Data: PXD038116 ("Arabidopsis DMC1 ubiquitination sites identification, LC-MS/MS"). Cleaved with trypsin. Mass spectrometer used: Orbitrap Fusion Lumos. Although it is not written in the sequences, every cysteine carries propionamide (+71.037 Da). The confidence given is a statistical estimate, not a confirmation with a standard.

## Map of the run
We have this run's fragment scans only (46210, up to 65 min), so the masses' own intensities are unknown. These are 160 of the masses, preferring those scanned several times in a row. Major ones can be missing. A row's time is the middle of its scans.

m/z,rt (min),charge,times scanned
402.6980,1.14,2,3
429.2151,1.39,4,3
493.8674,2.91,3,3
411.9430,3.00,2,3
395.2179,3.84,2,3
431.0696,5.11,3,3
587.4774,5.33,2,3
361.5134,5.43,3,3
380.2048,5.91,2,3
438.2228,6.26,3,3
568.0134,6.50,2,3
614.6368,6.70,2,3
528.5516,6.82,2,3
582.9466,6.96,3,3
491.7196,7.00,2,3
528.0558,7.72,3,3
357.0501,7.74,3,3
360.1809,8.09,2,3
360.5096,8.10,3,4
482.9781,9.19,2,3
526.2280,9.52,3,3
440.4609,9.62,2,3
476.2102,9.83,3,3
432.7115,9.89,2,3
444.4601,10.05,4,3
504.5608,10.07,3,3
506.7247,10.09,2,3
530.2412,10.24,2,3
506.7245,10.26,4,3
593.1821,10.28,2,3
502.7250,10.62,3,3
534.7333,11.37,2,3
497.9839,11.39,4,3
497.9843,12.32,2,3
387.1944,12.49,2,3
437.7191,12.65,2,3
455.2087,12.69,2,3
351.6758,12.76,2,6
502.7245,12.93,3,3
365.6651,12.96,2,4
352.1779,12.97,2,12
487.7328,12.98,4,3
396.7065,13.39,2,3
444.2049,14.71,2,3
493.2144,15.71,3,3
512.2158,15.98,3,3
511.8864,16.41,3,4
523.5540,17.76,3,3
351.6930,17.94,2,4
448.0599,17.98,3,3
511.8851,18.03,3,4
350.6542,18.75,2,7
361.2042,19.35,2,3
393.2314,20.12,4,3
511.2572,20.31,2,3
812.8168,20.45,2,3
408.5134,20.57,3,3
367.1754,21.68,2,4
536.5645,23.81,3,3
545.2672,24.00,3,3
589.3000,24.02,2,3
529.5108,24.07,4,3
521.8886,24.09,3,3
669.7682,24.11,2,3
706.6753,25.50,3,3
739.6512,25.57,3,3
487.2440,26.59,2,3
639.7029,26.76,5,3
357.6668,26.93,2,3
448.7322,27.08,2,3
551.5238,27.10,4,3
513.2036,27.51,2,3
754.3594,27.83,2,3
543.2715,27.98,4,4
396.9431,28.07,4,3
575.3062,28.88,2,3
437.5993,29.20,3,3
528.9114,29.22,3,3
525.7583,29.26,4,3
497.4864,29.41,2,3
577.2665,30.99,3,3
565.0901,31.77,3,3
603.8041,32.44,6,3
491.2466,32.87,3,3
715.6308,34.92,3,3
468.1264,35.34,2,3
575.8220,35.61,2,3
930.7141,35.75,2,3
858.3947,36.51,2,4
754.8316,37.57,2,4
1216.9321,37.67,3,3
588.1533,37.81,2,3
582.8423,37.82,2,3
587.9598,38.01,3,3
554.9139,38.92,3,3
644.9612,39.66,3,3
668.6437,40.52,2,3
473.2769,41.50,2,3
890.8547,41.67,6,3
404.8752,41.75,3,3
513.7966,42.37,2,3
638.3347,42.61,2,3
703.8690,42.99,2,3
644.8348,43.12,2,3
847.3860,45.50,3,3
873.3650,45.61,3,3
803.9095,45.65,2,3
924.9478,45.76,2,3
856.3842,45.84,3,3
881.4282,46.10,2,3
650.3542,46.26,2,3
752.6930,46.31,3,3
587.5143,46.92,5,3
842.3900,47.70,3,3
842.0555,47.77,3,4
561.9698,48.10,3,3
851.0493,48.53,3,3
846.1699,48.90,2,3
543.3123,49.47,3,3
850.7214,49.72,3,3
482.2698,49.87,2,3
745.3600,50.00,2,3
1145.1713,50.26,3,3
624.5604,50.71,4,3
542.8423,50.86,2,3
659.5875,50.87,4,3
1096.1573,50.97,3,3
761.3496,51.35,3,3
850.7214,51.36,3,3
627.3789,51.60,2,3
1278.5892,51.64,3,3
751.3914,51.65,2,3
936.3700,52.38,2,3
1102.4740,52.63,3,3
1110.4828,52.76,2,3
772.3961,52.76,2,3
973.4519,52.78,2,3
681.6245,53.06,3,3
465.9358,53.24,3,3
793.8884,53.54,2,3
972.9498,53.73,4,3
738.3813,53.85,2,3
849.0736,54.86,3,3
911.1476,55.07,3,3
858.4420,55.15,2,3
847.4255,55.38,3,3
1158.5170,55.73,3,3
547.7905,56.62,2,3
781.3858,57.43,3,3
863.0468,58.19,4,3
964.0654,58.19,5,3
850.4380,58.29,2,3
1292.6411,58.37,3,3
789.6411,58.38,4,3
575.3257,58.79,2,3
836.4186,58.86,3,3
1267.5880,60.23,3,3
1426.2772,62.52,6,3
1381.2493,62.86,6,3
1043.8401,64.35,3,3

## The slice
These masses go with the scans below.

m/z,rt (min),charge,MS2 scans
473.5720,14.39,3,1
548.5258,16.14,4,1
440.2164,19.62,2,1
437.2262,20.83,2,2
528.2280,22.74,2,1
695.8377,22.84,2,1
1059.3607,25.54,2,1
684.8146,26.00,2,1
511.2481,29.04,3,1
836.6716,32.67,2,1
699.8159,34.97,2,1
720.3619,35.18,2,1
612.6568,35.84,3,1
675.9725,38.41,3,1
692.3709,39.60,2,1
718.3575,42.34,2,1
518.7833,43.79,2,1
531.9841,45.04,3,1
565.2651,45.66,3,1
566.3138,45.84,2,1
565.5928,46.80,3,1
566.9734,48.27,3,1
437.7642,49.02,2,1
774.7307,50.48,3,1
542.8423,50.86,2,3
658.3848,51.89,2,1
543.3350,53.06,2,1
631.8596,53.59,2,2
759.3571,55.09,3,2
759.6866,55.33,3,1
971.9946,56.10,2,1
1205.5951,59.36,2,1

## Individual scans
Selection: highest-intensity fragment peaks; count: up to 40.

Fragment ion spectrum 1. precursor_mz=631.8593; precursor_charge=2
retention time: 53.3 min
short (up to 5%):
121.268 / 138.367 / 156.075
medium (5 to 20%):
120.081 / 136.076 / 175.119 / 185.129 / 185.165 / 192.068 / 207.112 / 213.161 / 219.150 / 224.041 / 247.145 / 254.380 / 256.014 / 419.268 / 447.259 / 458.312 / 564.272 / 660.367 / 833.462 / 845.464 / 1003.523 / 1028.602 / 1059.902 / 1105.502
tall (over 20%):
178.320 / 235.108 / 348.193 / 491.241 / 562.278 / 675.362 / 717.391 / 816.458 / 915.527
Peak identities: {"136.08": "Y immonium", "175.12": "y1", "185.13": "internal-AL", "185.17": "internal-LV-CO", "207.11": "a2", "213.16": "internal-LV", "235.11": "b2", "348.19": "b3", "419.27": "a4", "447.26": "b4", "458.31": "y4", "660.37": "y6", "717.39": "y7", "816.46": "y8", "915.53": "y9", "1028.60": "y10"}
Proposed sequence: YALVVGSDVLAR
Conf.: 0.99

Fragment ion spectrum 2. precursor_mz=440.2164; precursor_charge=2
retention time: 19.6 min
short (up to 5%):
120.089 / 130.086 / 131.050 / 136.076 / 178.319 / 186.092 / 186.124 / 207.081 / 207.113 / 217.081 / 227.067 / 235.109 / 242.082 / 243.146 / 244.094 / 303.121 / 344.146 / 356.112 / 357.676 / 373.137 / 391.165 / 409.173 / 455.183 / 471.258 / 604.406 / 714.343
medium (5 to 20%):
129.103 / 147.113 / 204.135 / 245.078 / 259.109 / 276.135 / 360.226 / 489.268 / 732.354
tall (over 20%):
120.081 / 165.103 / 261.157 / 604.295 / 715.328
Peak identities: {"120.08": "F immonium", "129.10": "y1-H2O", "130.09": "y1-NH3", "147.11": "y1", "186.12": "y2-H2O", "204.14": "y2", "217.08": "internal-DE-CO", "227.07": "internal-DE-H2O", "243.15": "y3-H2O", "244.09": "internal-QD", "245.08": "internal-DE", "259.11": "b2-NH3", "261.16": "y3", "276.14": "b2", "344.15": "internal-DEV", "357.68": "y7-H2O(2+)", "360.23": "y4", "373.14": "internal-QDE", "391.17": "b3", "471.26": "y5-H2O", "489.27": "y5", "604.30": "y6", "714.34": "y7-H2O", "715.33": "y7-NH3", "732.35": "y7"}
Proposed sequence: FQDEVGGK
Conf.: 0.99

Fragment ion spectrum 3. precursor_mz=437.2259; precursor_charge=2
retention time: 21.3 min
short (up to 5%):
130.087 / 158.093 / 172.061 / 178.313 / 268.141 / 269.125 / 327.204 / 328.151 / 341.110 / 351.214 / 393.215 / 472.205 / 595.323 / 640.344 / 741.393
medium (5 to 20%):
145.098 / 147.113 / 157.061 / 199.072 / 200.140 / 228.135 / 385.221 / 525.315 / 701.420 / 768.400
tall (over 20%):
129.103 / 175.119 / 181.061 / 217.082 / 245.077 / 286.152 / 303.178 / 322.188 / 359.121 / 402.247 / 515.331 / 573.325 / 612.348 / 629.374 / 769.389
Peak identities: {"158.09": "y1-NH3", "175.12": "y1", "200.14": "internal-NL-CO", "217.08": "a2", "228.14": "internal-NL", "245.08": "b2", "286.15": "y2-NH3", "303.18": "y2", "327.20": "internal-NLV", "341.11": "b3-H2O", "359.12": "b3", "385.22": "y3-NH3", "402.25": "y3", "472.21": "b4", "515.33": "y4", "612.35": "y5-NH3", "629.37": "y5", "741.39": "y6-NH3"}
Proposed sequence: DENLVQR
Conf.: 0.99

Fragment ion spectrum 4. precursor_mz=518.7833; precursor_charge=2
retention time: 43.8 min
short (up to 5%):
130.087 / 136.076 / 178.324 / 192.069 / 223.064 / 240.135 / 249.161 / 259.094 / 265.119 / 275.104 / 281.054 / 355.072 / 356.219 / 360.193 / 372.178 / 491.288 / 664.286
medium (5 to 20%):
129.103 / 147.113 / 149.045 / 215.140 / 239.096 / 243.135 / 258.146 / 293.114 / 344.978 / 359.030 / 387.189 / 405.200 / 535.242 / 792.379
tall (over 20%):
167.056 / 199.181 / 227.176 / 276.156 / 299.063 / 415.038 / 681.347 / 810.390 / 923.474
Peak identities: {"129.10": "y1-H2O", "130.09": "y1-NH3", "136.08": "Y immonium", "147.11": "y1", "199.18": "a2", "215.14": "internal-LE-CO", "227.18": "b2", "243.14": "internal-LE", "258.15": "y2-H2O", "259.09": "internal-EE", "265.12": "internal-EY-CO", "275.10": "internal-EY-H2O", "276.16": "y2", "293.11": "internal-EY", "356.22": "b3", "372.18": "internal-LEE", "387.19": "y3-H2O", "405.20": "y3", "535.24": "internal-EYLE", "681.35": "y5", "792.38": "y6-H2O", "810.39": "y6", "923.47": "y7"}
Proposed sequence: LLEYLEEK
Conf.: 0.99

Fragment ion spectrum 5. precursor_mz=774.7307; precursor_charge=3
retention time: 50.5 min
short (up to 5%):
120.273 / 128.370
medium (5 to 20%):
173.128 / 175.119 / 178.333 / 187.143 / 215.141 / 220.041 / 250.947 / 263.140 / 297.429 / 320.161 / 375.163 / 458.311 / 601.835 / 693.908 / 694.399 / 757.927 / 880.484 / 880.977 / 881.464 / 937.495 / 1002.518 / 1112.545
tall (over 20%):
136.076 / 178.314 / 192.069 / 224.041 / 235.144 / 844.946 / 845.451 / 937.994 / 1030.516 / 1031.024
Peak identities: {"136.08": "Y immonium", "175.12": "y1", "235.14": "a2", "263.14": "b2", "320.16": "b3", "458.31": "y4", "601.84": "y10(2+)", "693.91": "y12(2+)", "757.93": "y13(2+)", "844.95": "y14(2+)", "845.45": "y14(2+) M+1", "880.48": "y15(2+)", "937.50": "y16(2+)", "937.99": "y16(2+) M+1", "1030.52": "y18(2+)", "1031.02": "y18(2+) M+1"}
Proposed sequence: VYGENACQALFQSRPEAIVR
Conf.: 0.99

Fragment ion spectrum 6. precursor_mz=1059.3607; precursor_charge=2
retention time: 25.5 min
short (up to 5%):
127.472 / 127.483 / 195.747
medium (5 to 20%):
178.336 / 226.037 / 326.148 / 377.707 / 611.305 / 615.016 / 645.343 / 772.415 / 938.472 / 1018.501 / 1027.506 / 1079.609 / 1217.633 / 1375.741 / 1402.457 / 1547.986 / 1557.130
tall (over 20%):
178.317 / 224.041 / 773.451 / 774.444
Peak identities: no ion series assigned
Proposed sequence: unidentified

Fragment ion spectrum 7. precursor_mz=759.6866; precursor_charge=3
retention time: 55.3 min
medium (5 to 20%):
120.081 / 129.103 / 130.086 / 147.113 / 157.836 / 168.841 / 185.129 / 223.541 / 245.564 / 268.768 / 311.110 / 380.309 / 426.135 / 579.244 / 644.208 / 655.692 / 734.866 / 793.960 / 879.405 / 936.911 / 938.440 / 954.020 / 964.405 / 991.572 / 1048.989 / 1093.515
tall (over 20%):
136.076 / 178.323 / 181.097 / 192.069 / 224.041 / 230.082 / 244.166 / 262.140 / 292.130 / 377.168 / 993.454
Peak identities: {"120.08": "F immonium", "129.10": "y1-H2O", "130.09": "y1-NH3", "136.08": "Y immonium", "147.11": "y1", "262.14": "y2", "292.13": "b2", "377.17": "y3", "579.24": "y5", "734.87": "y13(2+)", "879.41": "y15(2+)", "936.91": "y16(2+)", "993.45": "y17(2+)"}
Proposed sequence: YQIDCDYRPGGLFVAMN(deam)DK
Conf.: 0.90

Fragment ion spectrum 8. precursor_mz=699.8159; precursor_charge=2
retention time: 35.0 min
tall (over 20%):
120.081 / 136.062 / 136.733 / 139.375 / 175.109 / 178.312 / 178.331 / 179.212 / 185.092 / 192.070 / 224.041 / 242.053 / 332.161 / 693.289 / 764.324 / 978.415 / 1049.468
Peak identities: {"120.08": "F immonium", "175.11": "a2", "185.09": "b2-H2O", "332.16": "b3-H2O", "693.29": "y6", "764.32": "y7", "978.42": "y9", "1049.47": "y10"}
Proposed sequence: TTFADVAGCDEAK
Conf.: 0.90

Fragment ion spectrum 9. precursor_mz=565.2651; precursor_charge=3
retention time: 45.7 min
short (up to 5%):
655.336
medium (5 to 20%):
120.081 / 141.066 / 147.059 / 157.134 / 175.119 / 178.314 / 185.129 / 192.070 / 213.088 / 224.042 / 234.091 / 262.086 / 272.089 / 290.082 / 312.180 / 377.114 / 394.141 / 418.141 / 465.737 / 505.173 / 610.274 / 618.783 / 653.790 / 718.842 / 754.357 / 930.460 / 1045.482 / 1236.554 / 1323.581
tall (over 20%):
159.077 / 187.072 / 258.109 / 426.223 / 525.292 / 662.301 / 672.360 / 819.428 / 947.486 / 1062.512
Peak identities: {"120.08": "F immonium", "157.13": "internal-AL-CO", "159.08": "a2", "175.12": "y1", "185.13": "internal-AL", "187.07": "b2", "234.09": "internal-SC-CO", "258.11": "b3", "262.09": "internal-SC", "290.08": "internal-CD", "312.18": "y2", "377.11": "internal-SCD", "418.14": "internal-CDQ", "426.22": "y3", "465.74": "y7-NH3(2+)", "505.17": "internal-SCDQ", "525.29": "y4", "610.27": "y9-NH3(2+)", "618.78": "y9(2+)", "653.79": "y10-NH3(2+)", "655.34": "y5-NH3", "662.30": "y10(2+)", "672.36": "y5", "718.84": "y11(2+)", "754.36": "y12(2+)", "819.43": "y6", "930.46": "y7-NH3", "947.49": "y7", "1045.48": "y8-NH3", "1062.51": "y8", "1236.55": "y9", "1323.58": "y10"}
Proposed sequence: DAALSCDQFFVNHR
Conf.: 0.99

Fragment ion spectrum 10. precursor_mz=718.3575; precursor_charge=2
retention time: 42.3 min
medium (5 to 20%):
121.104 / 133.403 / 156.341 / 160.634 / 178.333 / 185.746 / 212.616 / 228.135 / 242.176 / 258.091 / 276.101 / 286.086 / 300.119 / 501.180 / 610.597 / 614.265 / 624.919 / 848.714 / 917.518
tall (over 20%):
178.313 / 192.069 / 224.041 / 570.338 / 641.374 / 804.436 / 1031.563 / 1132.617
Peak identities: {"228.14": "internal-NI", "276.10": "a2", "286.09": "b2-H2O", "501.18": "b4-H2O", "570.34": "y5", "614.27": "b5-H2O", "641.37": "y6", "804.44": "y7", "917.52": "y8", "1031.56": "y9", "1132.62": "y10"}
Proposed sequence: ECTNIYAPLANR
Conf.: 0.99

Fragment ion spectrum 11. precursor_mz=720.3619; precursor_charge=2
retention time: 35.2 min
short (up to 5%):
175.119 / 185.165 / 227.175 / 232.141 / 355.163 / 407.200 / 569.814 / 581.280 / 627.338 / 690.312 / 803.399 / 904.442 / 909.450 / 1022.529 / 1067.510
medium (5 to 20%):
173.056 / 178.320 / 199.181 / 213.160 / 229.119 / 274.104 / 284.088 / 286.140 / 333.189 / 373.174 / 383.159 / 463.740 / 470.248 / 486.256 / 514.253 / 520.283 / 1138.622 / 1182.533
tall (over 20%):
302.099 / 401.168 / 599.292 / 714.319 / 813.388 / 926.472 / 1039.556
Peak identities: {"173.06": "b2", "175.12": "y1", "185.17": "internal-VI-CO", "199.18": "internal-II-CO", "213.16": "internal-VI", "227.18": "internal-II", "229.12": "internal-EV", "232.14": "y2", "274.10": "a3", "284.09": "b3-H2O", "286.14": "internal-GEV", "302.10": "b3", "333.19": "y3", "373.17": "a4", "383.16": "b4-H2O", "401.17": "b4", "407.20": "y7(2+)", "463.74": "y8(2+)", "470.25": "y4", "486.26": "a5", "514.25": "b5", "520.28": "y9(2+)", "569.81": "y10(2+)", "581.28": "y5-H2O", "599.29": "y5", "627.34": "b6", "714.32": "y6", "813.39": "y7", "909.45": "y8-NH3", "926.47": "y8", "1022.53": "y9-NH3", "1039.56": "y9", "1138.62": "y10"}
Proposed sequence: DGEVIIVDEHTGR
Conf.: 0.99
Another precursor seems to contribute: MQDYTLEAEEGR/2 at m/z 721.32, with y6 690.31, y8 904.44, y9 1067.51, y10 1182.53

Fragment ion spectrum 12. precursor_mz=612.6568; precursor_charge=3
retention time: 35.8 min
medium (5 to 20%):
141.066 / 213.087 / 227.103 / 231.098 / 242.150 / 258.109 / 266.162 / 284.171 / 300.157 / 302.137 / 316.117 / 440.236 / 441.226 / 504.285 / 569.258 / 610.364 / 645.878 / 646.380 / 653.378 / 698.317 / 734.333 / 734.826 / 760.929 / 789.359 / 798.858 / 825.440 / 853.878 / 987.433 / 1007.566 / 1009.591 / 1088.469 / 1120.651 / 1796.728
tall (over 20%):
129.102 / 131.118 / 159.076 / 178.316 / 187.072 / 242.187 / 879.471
Peak identities: {"159.08": "a2", "187.07": "b2", "213.09": "internal-ET-H2O", "227.10": "internal-PE", "231.10": "internal-ET", "242.19": "internal-LK", "300.16": "internal-EAV", "302.14": "internal-TEA", "316.12": "b3", "440.24": "y7(2+)", "441.23": "y3", "504.29": "y8(2+)", "610.36": "y10(2+)", "645.88": "y11(2+)", "646.38": "y11(2+) M+1", "653.38": "y5", "760.93": "y13(2+)", "825.44": "y14(2+)", "879.47": "y7", "1007.57": "y8", "1120.65": "y9"}
Proposed sequence: GEETEAVLKPELVHER
Conf.: 0.50
Could also be: GEETEAVLKPEIVHER [0.50]
Mass alone cannot separate the I and L versions.

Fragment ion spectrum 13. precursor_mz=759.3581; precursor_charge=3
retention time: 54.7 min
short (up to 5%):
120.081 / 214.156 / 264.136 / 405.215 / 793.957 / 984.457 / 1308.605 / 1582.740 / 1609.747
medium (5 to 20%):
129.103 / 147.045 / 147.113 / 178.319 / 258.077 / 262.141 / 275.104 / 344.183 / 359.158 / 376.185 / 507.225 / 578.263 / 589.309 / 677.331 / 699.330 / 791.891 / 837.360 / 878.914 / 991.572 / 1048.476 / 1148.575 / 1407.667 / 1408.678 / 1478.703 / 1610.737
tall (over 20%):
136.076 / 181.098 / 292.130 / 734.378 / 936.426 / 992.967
Relative to scan 7, this peptide measures about 0.99 Da lighter. The peaks in common include scan 7's b2, y1 and y2. Moved by the same mass, divided by the ion's charge: that scan's y3 to 376.19, y5 to 578.26, y13(2+) to 734.38, y15(2+) to 878.91, y16(2+) to 936.43.
Peak identities: {"120.08": "F immonium", "129.10": "y1-H2O", "136.08": "Y immonium", "147.11": "y1", "262.14": "y2", "264.14": "a2", "275.10": "b2-NH3", "292.13": "b2", "359.16": "y3-NH3", "376.19": "y3", "405.22": "b3", "507.23": "y4", "578.26": "y5", "677.33": "y6", "734.38": "y13(2+)", "791.89": "y14(2+)", "878.91": "y15(2+)", "936.43": "y16(2+)", "984.46": "y17-NH3(2+)", "992.97": "y17(2+)", "1148.58": "y11"}
Proposed sequence: YQIDCDYRPGGLFVAMNDK
Conf.: 0.99

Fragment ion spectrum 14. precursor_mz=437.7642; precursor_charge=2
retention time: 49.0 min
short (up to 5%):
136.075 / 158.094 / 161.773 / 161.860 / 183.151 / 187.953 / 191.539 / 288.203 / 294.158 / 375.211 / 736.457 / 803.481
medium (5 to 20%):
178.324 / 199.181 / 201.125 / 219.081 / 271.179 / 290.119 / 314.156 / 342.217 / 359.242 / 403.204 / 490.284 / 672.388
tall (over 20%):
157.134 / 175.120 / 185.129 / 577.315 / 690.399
Peak identities: {"157.13": "a2", "158.09": "y1-NH3", "175.12": "y1", "185.13": "b2", "201.13": "internal-LS", "219.08": "internal-SM", "271.18": "y2-NH3", "288.20": "y2", "290.12": "internal-SMA", "342.22": "y3-NH3", "359.24": "y3", "403.20": "internal-LSMA", "490.28": "y4", "577.32": "y5", "672.39": "y6-H2O", "690.40": "y6", "803.48": "y7"}
Proposed sequence: ALLSMAIR
Conf.: 0.99

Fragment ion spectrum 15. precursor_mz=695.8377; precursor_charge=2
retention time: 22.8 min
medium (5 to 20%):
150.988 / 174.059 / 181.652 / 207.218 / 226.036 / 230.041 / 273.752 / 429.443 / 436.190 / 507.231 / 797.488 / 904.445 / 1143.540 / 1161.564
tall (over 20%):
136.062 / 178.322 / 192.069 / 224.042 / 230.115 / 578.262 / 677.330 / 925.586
Peak identities: {"230.12": "b2", "436.19": "y3", "507.23": "y4", "578.26": "y5", "677.33": "y6", "904.45": "y8", "1143.54": "y10-H2O", "1161.56": "y10"}
Proposed sequence: TQEQQVVAACDK
Conf.: 0.99

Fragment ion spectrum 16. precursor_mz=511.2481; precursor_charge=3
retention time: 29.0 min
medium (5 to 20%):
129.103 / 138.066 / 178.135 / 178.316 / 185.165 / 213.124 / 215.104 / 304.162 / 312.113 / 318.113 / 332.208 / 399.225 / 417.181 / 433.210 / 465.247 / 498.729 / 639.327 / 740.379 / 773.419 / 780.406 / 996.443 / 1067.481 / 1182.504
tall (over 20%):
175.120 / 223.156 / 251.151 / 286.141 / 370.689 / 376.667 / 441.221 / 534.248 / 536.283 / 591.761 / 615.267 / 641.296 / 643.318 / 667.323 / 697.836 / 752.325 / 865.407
Peak identities: {"175.12": "y1", "215.10": "internal-VD", "223.16": "a2", "251.15": "b2", "286.14": "internal-VDA", "304.16": "y2", "312.11": "internal-HC", "318.11": "internal-DAM", "332.21": "b3-H2O", "376.67": "y5(2+)", "399.23": "internal-IVDA", "417.18": "internal-VDAM", "433.21": "y6(2+)", "441.22": "y3", "465.25": "b4", "498.73": "y7(2+)", "534.25": "y8(2+)", "536.28": "b5", "591.76": "y9(2+)", "615.27": "y4", "639.33": "a6", "641.30": "y10(2+)", "667.32": "b6", "697.84": "y11(2+)", "752.33": "y5", "780.41": "b7", "865.41": "y6", "996.44": "y7", "1067.48": "y8", "1182.50": "y9"}
Proposed sequence: HIVDAMLHCHER
Conf.: 0.99

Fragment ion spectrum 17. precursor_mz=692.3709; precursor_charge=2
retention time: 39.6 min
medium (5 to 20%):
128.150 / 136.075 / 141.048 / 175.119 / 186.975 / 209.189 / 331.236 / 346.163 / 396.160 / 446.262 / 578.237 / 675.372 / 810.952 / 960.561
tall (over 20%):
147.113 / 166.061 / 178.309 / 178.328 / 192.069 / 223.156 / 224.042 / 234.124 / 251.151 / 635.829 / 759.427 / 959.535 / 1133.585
Peak identities: {"147.11": "y1", "223.16": "a2", "251.15": "b2", "331.24": "y3", "446.26": "y4", "635.83": "y11(2+)", "759.43": "y7", "959.54": "y9", "1133.59": "y10"}
Proposed sequence: IHCSILAEDAIK
Conf.: 0.99

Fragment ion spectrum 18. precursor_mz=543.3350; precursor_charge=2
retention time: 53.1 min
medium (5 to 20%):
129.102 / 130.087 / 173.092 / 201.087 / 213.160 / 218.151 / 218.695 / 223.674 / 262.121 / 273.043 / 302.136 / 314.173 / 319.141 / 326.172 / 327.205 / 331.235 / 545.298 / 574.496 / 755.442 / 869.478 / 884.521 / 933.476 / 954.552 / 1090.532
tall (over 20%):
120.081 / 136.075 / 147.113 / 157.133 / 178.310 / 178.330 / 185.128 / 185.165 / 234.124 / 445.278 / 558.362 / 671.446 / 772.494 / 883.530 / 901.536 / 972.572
Peak identities: {"129.10": "y1-H2O", "130.09": "y1-NH3", "147.11": "y1", "157.13": "a2", "173.09": "internal-AQ(deam)-CO", "185.13": "b2", "201.09": "internal-AQ(deam)", "218.15": "y2", "302.14": "internal-AQ(deam)T", "314.17": "b3", "331.24": "y3", "445.28": "y4", "558.36": "y5", "671.45": "y6", "772.49": "y7", "883.53": "y8-H2O", "901.54": "y8", "972.57": "y9"}
Proposed sequence: IAQ(deam)TLLNLAK
Conf.: 0.99

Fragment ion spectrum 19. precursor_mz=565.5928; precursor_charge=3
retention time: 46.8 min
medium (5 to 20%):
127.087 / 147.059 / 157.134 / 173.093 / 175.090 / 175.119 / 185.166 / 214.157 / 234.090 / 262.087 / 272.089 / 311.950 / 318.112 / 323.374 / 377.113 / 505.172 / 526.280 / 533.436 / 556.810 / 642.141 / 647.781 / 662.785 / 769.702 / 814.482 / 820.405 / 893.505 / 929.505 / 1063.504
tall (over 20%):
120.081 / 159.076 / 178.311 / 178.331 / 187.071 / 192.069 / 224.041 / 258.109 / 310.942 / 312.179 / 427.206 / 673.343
Against scan 9, this peptide measures about 0.98 Da heavier. Recurring here: scan 9's b2, b3, y1 and y2. Shifted by that mass: that scan's y3 to 427.21, y4 to 526.28, y5 to 673.34, y6 to 820.41, y8 to 1063.50.
Peak identities: {"120.08": "F immonium", "159.08": "a2", "175.12": "y1", "187.07": "b2", "234.09": "internal-SC-CO", "258.11": "b3", "262.09": "internal-SC", "312.18": "y2", "377.11": "internal-SCD", "427.21": "y3", "505.17": "internal-SCDQ", "526.28": "y4", "662.79": "y10(2+)", "673.34": "y5", "820.41": "y6", "1063.50": "y8"}
Proposed sequence: DAALSCDQFFVN(deam)HR
Conf.: 0.99

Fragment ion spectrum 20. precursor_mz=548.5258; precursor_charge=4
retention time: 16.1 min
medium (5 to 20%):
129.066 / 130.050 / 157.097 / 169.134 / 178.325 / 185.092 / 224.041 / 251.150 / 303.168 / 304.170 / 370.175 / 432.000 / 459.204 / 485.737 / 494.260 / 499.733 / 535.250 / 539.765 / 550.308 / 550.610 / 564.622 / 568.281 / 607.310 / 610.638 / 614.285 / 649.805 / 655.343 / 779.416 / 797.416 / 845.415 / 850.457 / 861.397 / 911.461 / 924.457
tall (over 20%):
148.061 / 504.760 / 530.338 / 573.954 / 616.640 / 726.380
Peak identities: {"129.07": "b2", "130.05": "y1-H2O", "148.06": "y1", "499.73": "b11(2+)", "535.25": "b12(2+)", "550.31": "internal-PARPQ", "573.95": "b19(3+)", "614.29": "b14(2+)", "616.64": "b20(3+)", "649.81": "b15(2+)", "861.40": "b10", "924.46": "b20(2+)"}
Proposed sequence: GAAGGHTATHHASAAPARPQPVE
Conf.: 0.90

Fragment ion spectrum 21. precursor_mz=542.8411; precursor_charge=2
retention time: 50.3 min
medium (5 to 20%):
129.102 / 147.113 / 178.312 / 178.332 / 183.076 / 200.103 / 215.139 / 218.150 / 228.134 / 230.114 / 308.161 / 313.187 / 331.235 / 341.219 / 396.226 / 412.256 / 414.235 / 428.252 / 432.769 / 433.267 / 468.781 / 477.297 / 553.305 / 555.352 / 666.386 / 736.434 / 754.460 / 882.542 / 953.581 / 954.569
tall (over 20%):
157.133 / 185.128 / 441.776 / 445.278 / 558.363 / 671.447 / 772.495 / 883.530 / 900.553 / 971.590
Compared with scan 18, this peptide measures about 0.99 Da lighter. The peaks in common include that scan's b2, y1, y2, y3, y4, y5, y6 and y7. Shifted by that mass: scan 18's b3 to 313.19, y8 to 900.55, y9 to 971.59.
Peak identities: {"129.10": "y1-H2O", "147.11": "y1", "157.13": "a2", "185.13": "b2", "200.10": "internal-AQ", "215.14": "internal-TL", "218.15": "y2", "228.13": "internal-LN", "230.11": "internal-QT", "313.19": "b3", "331.24": "y3", "341.22": "internal-LLN", "396.23": "b4-H2O", "412.26": "internal-LNLA", "414.24": "b4", "428.25": "y4-NH3", "441.78": "y8-H2O(2+)", "445.28": "y4", "477.30": "y9-H2O(2+)", "558.36": "y5", "671.45": "y6", "736.43": "b7-H2O", "772.50": "y7", "882.54": "y8-H2O", "883.53": "y8-NH3", "900.55": "y8", "953.58": "y9-H2O", "954.57": "y9-NH3", "971.59": "y9"}
Proposed sequence: IAQTLLNLAK
Conf.: 0.99

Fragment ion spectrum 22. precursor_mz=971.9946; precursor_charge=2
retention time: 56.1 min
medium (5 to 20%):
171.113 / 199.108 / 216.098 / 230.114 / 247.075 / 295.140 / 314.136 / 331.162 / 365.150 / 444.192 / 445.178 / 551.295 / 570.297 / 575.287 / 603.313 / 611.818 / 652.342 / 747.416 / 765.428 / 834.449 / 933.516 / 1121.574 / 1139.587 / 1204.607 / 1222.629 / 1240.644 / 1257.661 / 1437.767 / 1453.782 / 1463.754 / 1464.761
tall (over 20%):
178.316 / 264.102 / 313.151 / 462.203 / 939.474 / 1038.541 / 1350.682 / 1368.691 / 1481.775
Peak identities: {"171.11": "internal-PT-CO", "199.11": "internal-PT", "216.10": "internal-TN", "230.11": "b2", "247.08": "y2-NH3", "264.10": "y2", "295.14": "internal-PTN-H2O", "313.15": "internal-PTN", "331.16": "internal-TTQ", "365.15": "y3", "444.19": "y4-H2O", "445.18": "y4-NH3", "462.20": "y4", "551.30": "b5", "570.30": "b10(2+)", "575.29": "y5", "611.82": "b11-H2O(2+)", "652.34": "b6", "747.42": "b7-H2O", "765.43": "b7", "939.47": "b8", "1038.54": "b9", "1121.57": "b10-H2O", "1139.59": "b10", "1222.63": "b11-H2O", "1240.64": "b11", "1350.68": "b12-H2O", "1368.69": "b12", "1453.78": "a13", "1464.76": "b13-NH3", "1481.78": "b13"}
Proposed sequence: TQLAHTLCVTTQLPTNM
Conf.: 0.99

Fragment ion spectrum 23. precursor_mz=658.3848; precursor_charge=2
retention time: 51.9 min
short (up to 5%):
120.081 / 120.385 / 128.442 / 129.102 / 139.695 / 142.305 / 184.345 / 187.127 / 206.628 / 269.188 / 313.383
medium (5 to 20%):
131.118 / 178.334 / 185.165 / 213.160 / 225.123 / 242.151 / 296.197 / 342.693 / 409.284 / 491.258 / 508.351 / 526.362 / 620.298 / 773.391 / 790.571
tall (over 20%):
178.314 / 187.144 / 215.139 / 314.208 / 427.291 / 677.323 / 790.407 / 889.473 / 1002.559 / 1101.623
Peak identities: {"185.17": "internal-LV-CO", "187.14": "a2", "213.16": "internal-LV", "215.14": "b2", "296.20": "b3-H2O", "314.21": "b3", "409.28": "b4-H2O", "427.29": "b4", "491.26": "y4", "508.35": "b5-H2O", "526.36": "b5", "620.30": "y5", "677.32": "y6", "790.41": "y7", "889.47": "y8", "1002.56": "y9", "1101.62": "y10"}
Proposed sequence: TLVLVIGESTQR
Conf.: 0.99

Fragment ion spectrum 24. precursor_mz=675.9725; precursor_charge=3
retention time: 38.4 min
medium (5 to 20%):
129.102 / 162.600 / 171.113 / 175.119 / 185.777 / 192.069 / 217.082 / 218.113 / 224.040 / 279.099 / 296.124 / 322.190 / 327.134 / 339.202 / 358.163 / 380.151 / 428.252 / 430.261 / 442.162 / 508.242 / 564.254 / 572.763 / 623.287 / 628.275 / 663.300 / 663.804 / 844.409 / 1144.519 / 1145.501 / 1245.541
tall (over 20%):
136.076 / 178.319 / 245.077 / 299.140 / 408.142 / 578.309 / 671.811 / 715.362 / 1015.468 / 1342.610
Peak identities: {"136.08": "Y immonium", "175.12": "y1", "217.08": "internal-DE-CO", "245.08": "internal-DE", "279.10": "internal-YD", "299.14": "a2", "322.19": "y2", "327.13": "b2", "358.16": "internal-DEL", "408.14": "internal-YDE", "442.16": "b3", "508.24": "y9(2+)", "564.25": "y10-NH3(2+)", "572.76": "y10(2+)", "578.31": "y5", "623.29": "y11(2+)", "663.30": "y12-NH3(2+)", "663.80": "y12-NH3(2+) M+1", "671.81": "y12(2+)", "715.36": "y6", "844.41": "y7", "1015.47": "y9", "1144.52": "y10", "1245.54": "y11", "1342.61": "y12"}
Proposed sequence: YYDELPTEGNEHGQAFR
Conf.: 0.99

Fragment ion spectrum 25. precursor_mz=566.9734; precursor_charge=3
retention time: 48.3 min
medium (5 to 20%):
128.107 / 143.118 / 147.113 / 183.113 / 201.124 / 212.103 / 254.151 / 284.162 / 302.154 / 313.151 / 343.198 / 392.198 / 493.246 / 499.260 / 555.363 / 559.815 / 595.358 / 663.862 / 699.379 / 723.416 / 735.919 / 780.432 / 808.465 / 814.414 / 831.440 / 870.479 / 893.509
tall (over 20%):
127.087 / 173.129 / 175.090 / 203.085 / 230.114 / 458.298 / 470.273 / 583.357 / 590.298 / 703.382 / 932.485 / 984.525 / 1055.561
Peak identities: {"147.11": "y1", "175.09": "a2", "203.09": "b2", "212.10": "internal-AGT-H2O", "230.11": "internal-AGT", "302.15": "b3", "343.20": "internal-AGTL", "458.30": "y4", "595.36": "y5", "663.86": "y12(2+)", "699.38": "y13(2+)", "723.42": "y6", "870.48": "y7", "984.53": "y8", "1055.56": "y9"}
Proposed sequence: AMVAGTLANFQHPTLK
Conf.: 0.99

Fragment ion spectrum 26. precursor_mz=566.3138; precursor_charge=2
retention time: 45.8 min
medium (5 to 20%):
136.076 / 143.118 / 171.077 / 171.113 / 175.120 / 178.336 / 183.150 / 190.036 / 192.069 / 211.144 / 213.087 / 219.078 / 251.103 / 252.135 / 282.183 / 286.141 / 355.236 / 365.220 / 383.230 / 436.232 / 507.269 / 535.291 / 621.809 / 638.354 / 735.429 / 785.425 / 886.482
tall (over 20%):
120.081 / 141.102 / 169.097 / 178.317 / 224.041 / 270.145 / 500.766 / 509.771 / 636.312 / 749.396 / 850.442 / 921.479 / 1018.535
Peak identities: {"120.08": "F immonium", "141.10": "internal-PA-CO", "169.10": "internal-PA", "175.12": "y1", "183.15": "a2", "211.14": "b2", "252.14": "internal-PAT-H2O", "270.15": "internal-PAT", "282.18": "b3", "355.24": "a4", "365.22": "b4-H2O", "383.23": "b4", "436.23": "y3", "500.77": "y9-H2O(2+)", "509.77": "y9(2+)", "636.31": "y5", "749.40": "y6", "850.44": "y7", "921.48": "y8", "1018.54": "y9"}
Proposed sequence: IPATLAEFNR
Conf.: 0.99

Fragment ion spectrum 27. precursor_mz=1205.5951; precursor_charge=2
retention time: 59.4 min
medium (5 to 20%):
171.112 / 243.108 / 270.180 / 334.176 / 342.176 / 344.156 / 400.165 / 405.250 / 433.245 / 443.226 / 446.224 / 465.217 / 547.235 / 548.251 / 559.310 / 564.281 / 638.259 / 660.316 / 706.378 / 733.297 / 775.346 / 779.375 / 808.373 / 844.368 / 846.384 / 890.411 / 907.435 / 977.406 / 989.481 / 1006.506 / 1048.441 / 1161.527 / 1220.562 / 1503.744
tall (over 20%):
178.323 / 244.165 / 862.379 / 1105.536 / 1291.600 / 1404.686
Peak identities: {"171.11": "b2", "243.11": "internal-NQ", "244.17": "y2", "270.18": "b3", "334.18": "internal-AVY", "342.18": "internal-NQV", "344.16": "internal-TNQ", "400.17": "internal-PGGGM", "405.25": "a4", "433.25": "b4", "443.23": "internal-TNQV", "446.22": "y4", "465.22": "internal-AVYM", "547.24": "internal-PGGGMF", "559.31": "y5", "564.28": "b5", "706.38": "y6", "779.38": "b7", "890.41": "b8-NH3", "907.44": "b8", "989.48": "y19(2+)", "1006.51": "b9", "1105.54": "y11", "1220.56": "y12", "1291.60": "y13", "1404.69": "y14", "1503.74": "y15"}
Proposed sequence: VAVYMTNQVIADPGGGMFISDPK
Conf.: 0.99

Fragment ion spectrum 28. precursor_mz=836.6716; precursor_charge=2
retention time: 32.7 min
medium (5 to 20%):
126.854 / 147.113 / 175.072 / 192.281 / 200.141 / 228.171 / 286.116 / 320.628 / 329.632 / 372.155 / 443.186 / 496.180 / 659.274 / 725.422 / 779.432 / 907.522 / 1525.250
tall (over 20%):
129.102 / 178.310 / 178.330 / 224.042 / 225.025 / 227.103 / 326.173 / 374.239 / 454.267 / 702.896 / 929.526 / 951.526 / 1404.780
Peak identities: no ion series assigned
Proposed sequence: no confident match

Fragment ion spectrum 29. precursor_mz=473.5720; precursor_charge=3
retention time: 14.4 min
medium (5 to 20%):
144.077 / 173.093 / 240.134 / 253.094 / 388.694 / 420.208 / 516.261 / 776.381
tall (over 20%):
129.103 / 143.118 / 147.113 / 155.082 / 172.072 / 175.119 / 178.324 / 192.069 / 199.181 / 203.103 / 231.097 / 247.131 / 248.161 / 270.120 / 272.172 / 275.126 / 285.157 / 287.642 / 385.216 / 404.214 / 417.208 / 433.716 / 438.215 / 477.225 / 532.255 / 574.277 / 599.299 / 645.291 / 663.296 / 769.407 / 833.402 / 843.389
Peak identities: {"175.12": "y1", "199.18": "a2", "287.64": "y5(2+)", "420.21": "y3", "477.23": "y4", "574.28": "y5"}
Proposed sequence: ILHHETNPGCAR
Conf.: 0.90

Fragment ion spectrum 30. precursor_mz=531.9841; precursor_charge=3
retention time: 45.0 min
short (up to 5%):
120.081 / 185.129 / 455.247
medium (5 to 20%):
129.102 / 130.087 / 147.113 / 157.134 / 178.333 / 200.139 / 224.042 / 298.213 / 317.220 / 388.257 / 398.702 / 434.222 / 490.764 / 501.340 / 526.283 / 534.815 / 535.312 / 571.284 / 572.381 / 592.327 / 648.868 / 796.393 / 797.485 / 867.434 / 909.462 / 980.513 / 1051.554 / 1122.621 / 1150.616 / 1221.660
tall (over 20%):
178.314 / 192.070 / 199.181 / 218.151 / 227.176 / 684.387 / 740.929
Peak identities: {"129.10": "y1-H2O", "130.09": "y1-NH3", "147.11": "y1", "157.13": "internal-LA-CO", "185.13": "internal-LA", "199.18": "a2", "200.14": "y2-H2O", "218.15": "y2", "227.18": "b2", "298.21": "b3", "317.22": "y3", "388.26": "y4", "501.34": "y5", "534.82": "y10(2+)", "572.38": "y6", "592.33": "y11(2+)", "648.87": "y12(2+)", "684.39": "y13(2+)", "740.93": "y14(2+)", "797.49": "y8"}
Proposed sequence: LLAIDRDPQAIAVAK
Conf.: 0.99

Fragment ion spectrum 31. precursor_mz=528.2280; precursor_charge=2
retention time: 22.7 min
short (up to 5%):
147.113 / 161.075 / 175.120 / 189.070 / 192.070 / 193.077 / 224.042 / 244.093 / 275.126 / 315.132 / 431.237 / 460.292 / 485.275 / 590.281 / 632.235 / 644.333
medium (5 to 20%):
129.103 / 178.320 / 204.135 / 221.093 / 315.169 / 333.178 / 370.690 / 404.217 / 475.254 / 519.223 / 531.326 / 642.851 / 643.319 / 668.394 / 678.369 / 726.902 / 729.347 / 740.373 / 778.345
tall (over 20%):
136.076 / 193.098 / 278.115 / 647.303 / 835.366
Peak identities: {"129.10": "y1-H2O", "136.08": "Y immonium", "147.11": "y1", "161.08": "internal-GM-CO", "189.07": "internal-GM", "193.10": "a2", "204.14": "y2", "221.09": "b2", "244.09": "internal-GDA", "278.12": "b3", "315.13": "internal-GDAA", "315.17": "y3-H2O", "333.18": "y3", "404.22": "y4", "475.25": "y5", "519.22": "precursor-H2O(2+)", "590.28": "y6", "647.30": "y7", "778.35": "y8", "835.37": "y9"}
Proposed sequence: GYGMGDAAEGK
Conf.: 0.99

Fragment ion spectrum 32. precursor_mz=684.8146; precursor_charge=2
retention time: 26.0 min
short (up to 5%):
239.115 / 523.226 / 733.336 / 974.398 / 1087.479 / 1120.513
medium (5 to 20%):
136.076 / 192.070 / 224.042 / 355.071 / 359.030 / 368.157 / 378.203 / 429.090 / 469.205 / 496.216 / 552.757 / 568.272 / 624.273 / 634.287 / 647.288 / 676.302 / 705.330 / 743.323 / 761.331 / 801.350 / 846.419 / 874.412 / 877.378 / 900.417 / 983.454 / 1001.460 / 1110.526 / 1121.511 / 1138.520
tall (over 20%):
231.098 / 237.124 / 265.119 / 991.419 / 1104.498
Peak identities: {"136.08": "Y immonium", "231.10": "y2", "237.12": "a2", "239.12": "internal-TH", "265.12": "b2", "368.16": "y3", "378.20": "b3", "469.21": "y4", "496.22": "y9(2+)", "552.76": "y10(2+)", "568.27": "y5", "634.29": "y11(2+)", "676.30": "precursor-NH3(2+)", "705.33": "y6", "801.35": "b7", "877.38": "y8", "900.42": "b8", "974.40": "y9-NH3", "983.45": "b9-H2O", "991.42": "y9", "1001.46": "b9", "1087.48": "y10-NH3", "1104.50": "y10", "1110.53": "a10", "1120.51": "b10-H2O", "1121.51": "b10-NH3", "1138.52": "b10"}
Proposed sequence: TYLNGDHVTHPD
Conf.: 0.99

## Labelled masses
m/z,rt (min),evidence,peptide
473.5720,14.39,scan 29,ILHHETNPGCAR
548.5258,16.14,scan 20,GAAGGHTATHHASAAPARPQPVE
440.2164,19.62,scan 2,FQDEVGGK
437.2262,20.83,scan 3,DENLVQR
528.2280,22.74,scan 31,GYGMGDAAEGK
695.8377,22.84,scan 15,TQEQQVVAACDK
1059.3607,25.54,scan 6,not assigned
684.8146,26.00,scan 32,TYLNGDHVTHPD
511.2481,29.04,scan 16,HIVDAMLHCHER
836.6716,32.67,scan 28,not assigned
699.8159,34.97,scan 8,TTFADVAGCDEAK
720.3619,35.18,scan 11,DGEVIIVDEHTGR
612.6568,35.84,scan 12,GEETEAVLKPELVHER (I or L uncertain)
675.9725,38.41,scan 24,YYDELPTEGNEHGQAFR
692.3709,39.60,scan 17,IHCSILAEDAIK
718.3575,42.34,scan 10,ECTNIYAPLANR
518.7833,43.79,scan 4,LLEYLEEK
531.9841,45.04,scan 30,LLAIDRDPQAIAVAK
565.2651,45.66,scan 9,DAALSCDQFFVNHR
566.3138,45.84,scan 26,IPATLAEFNR
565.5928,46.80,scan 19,DAALSCDQFFVN(deam)HR
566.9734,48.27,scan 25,AMVAGTLANFQHPTLK
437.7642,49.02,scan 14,ALLSMAIR
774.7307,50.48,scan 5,VYGENACQALFQSRPEAIVR
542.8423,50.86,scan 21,IAQTLLNLAK
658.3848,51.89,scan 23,TLVLVIGESTQR
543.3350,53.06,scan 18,IAQ(deam)TLLNLAK
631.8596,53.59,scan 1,YALVVGSDVLAR
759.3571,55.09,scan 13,YQIDCDYRPGGLFVAMNDK
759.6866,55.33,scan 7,YQIDCDYRPGGLFVAMN(deam)DK
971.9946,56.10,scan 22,TQLAHTLCVTTQLPTNM
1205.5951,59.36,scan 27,VAVYMTNQVIADPGGGMFISDPK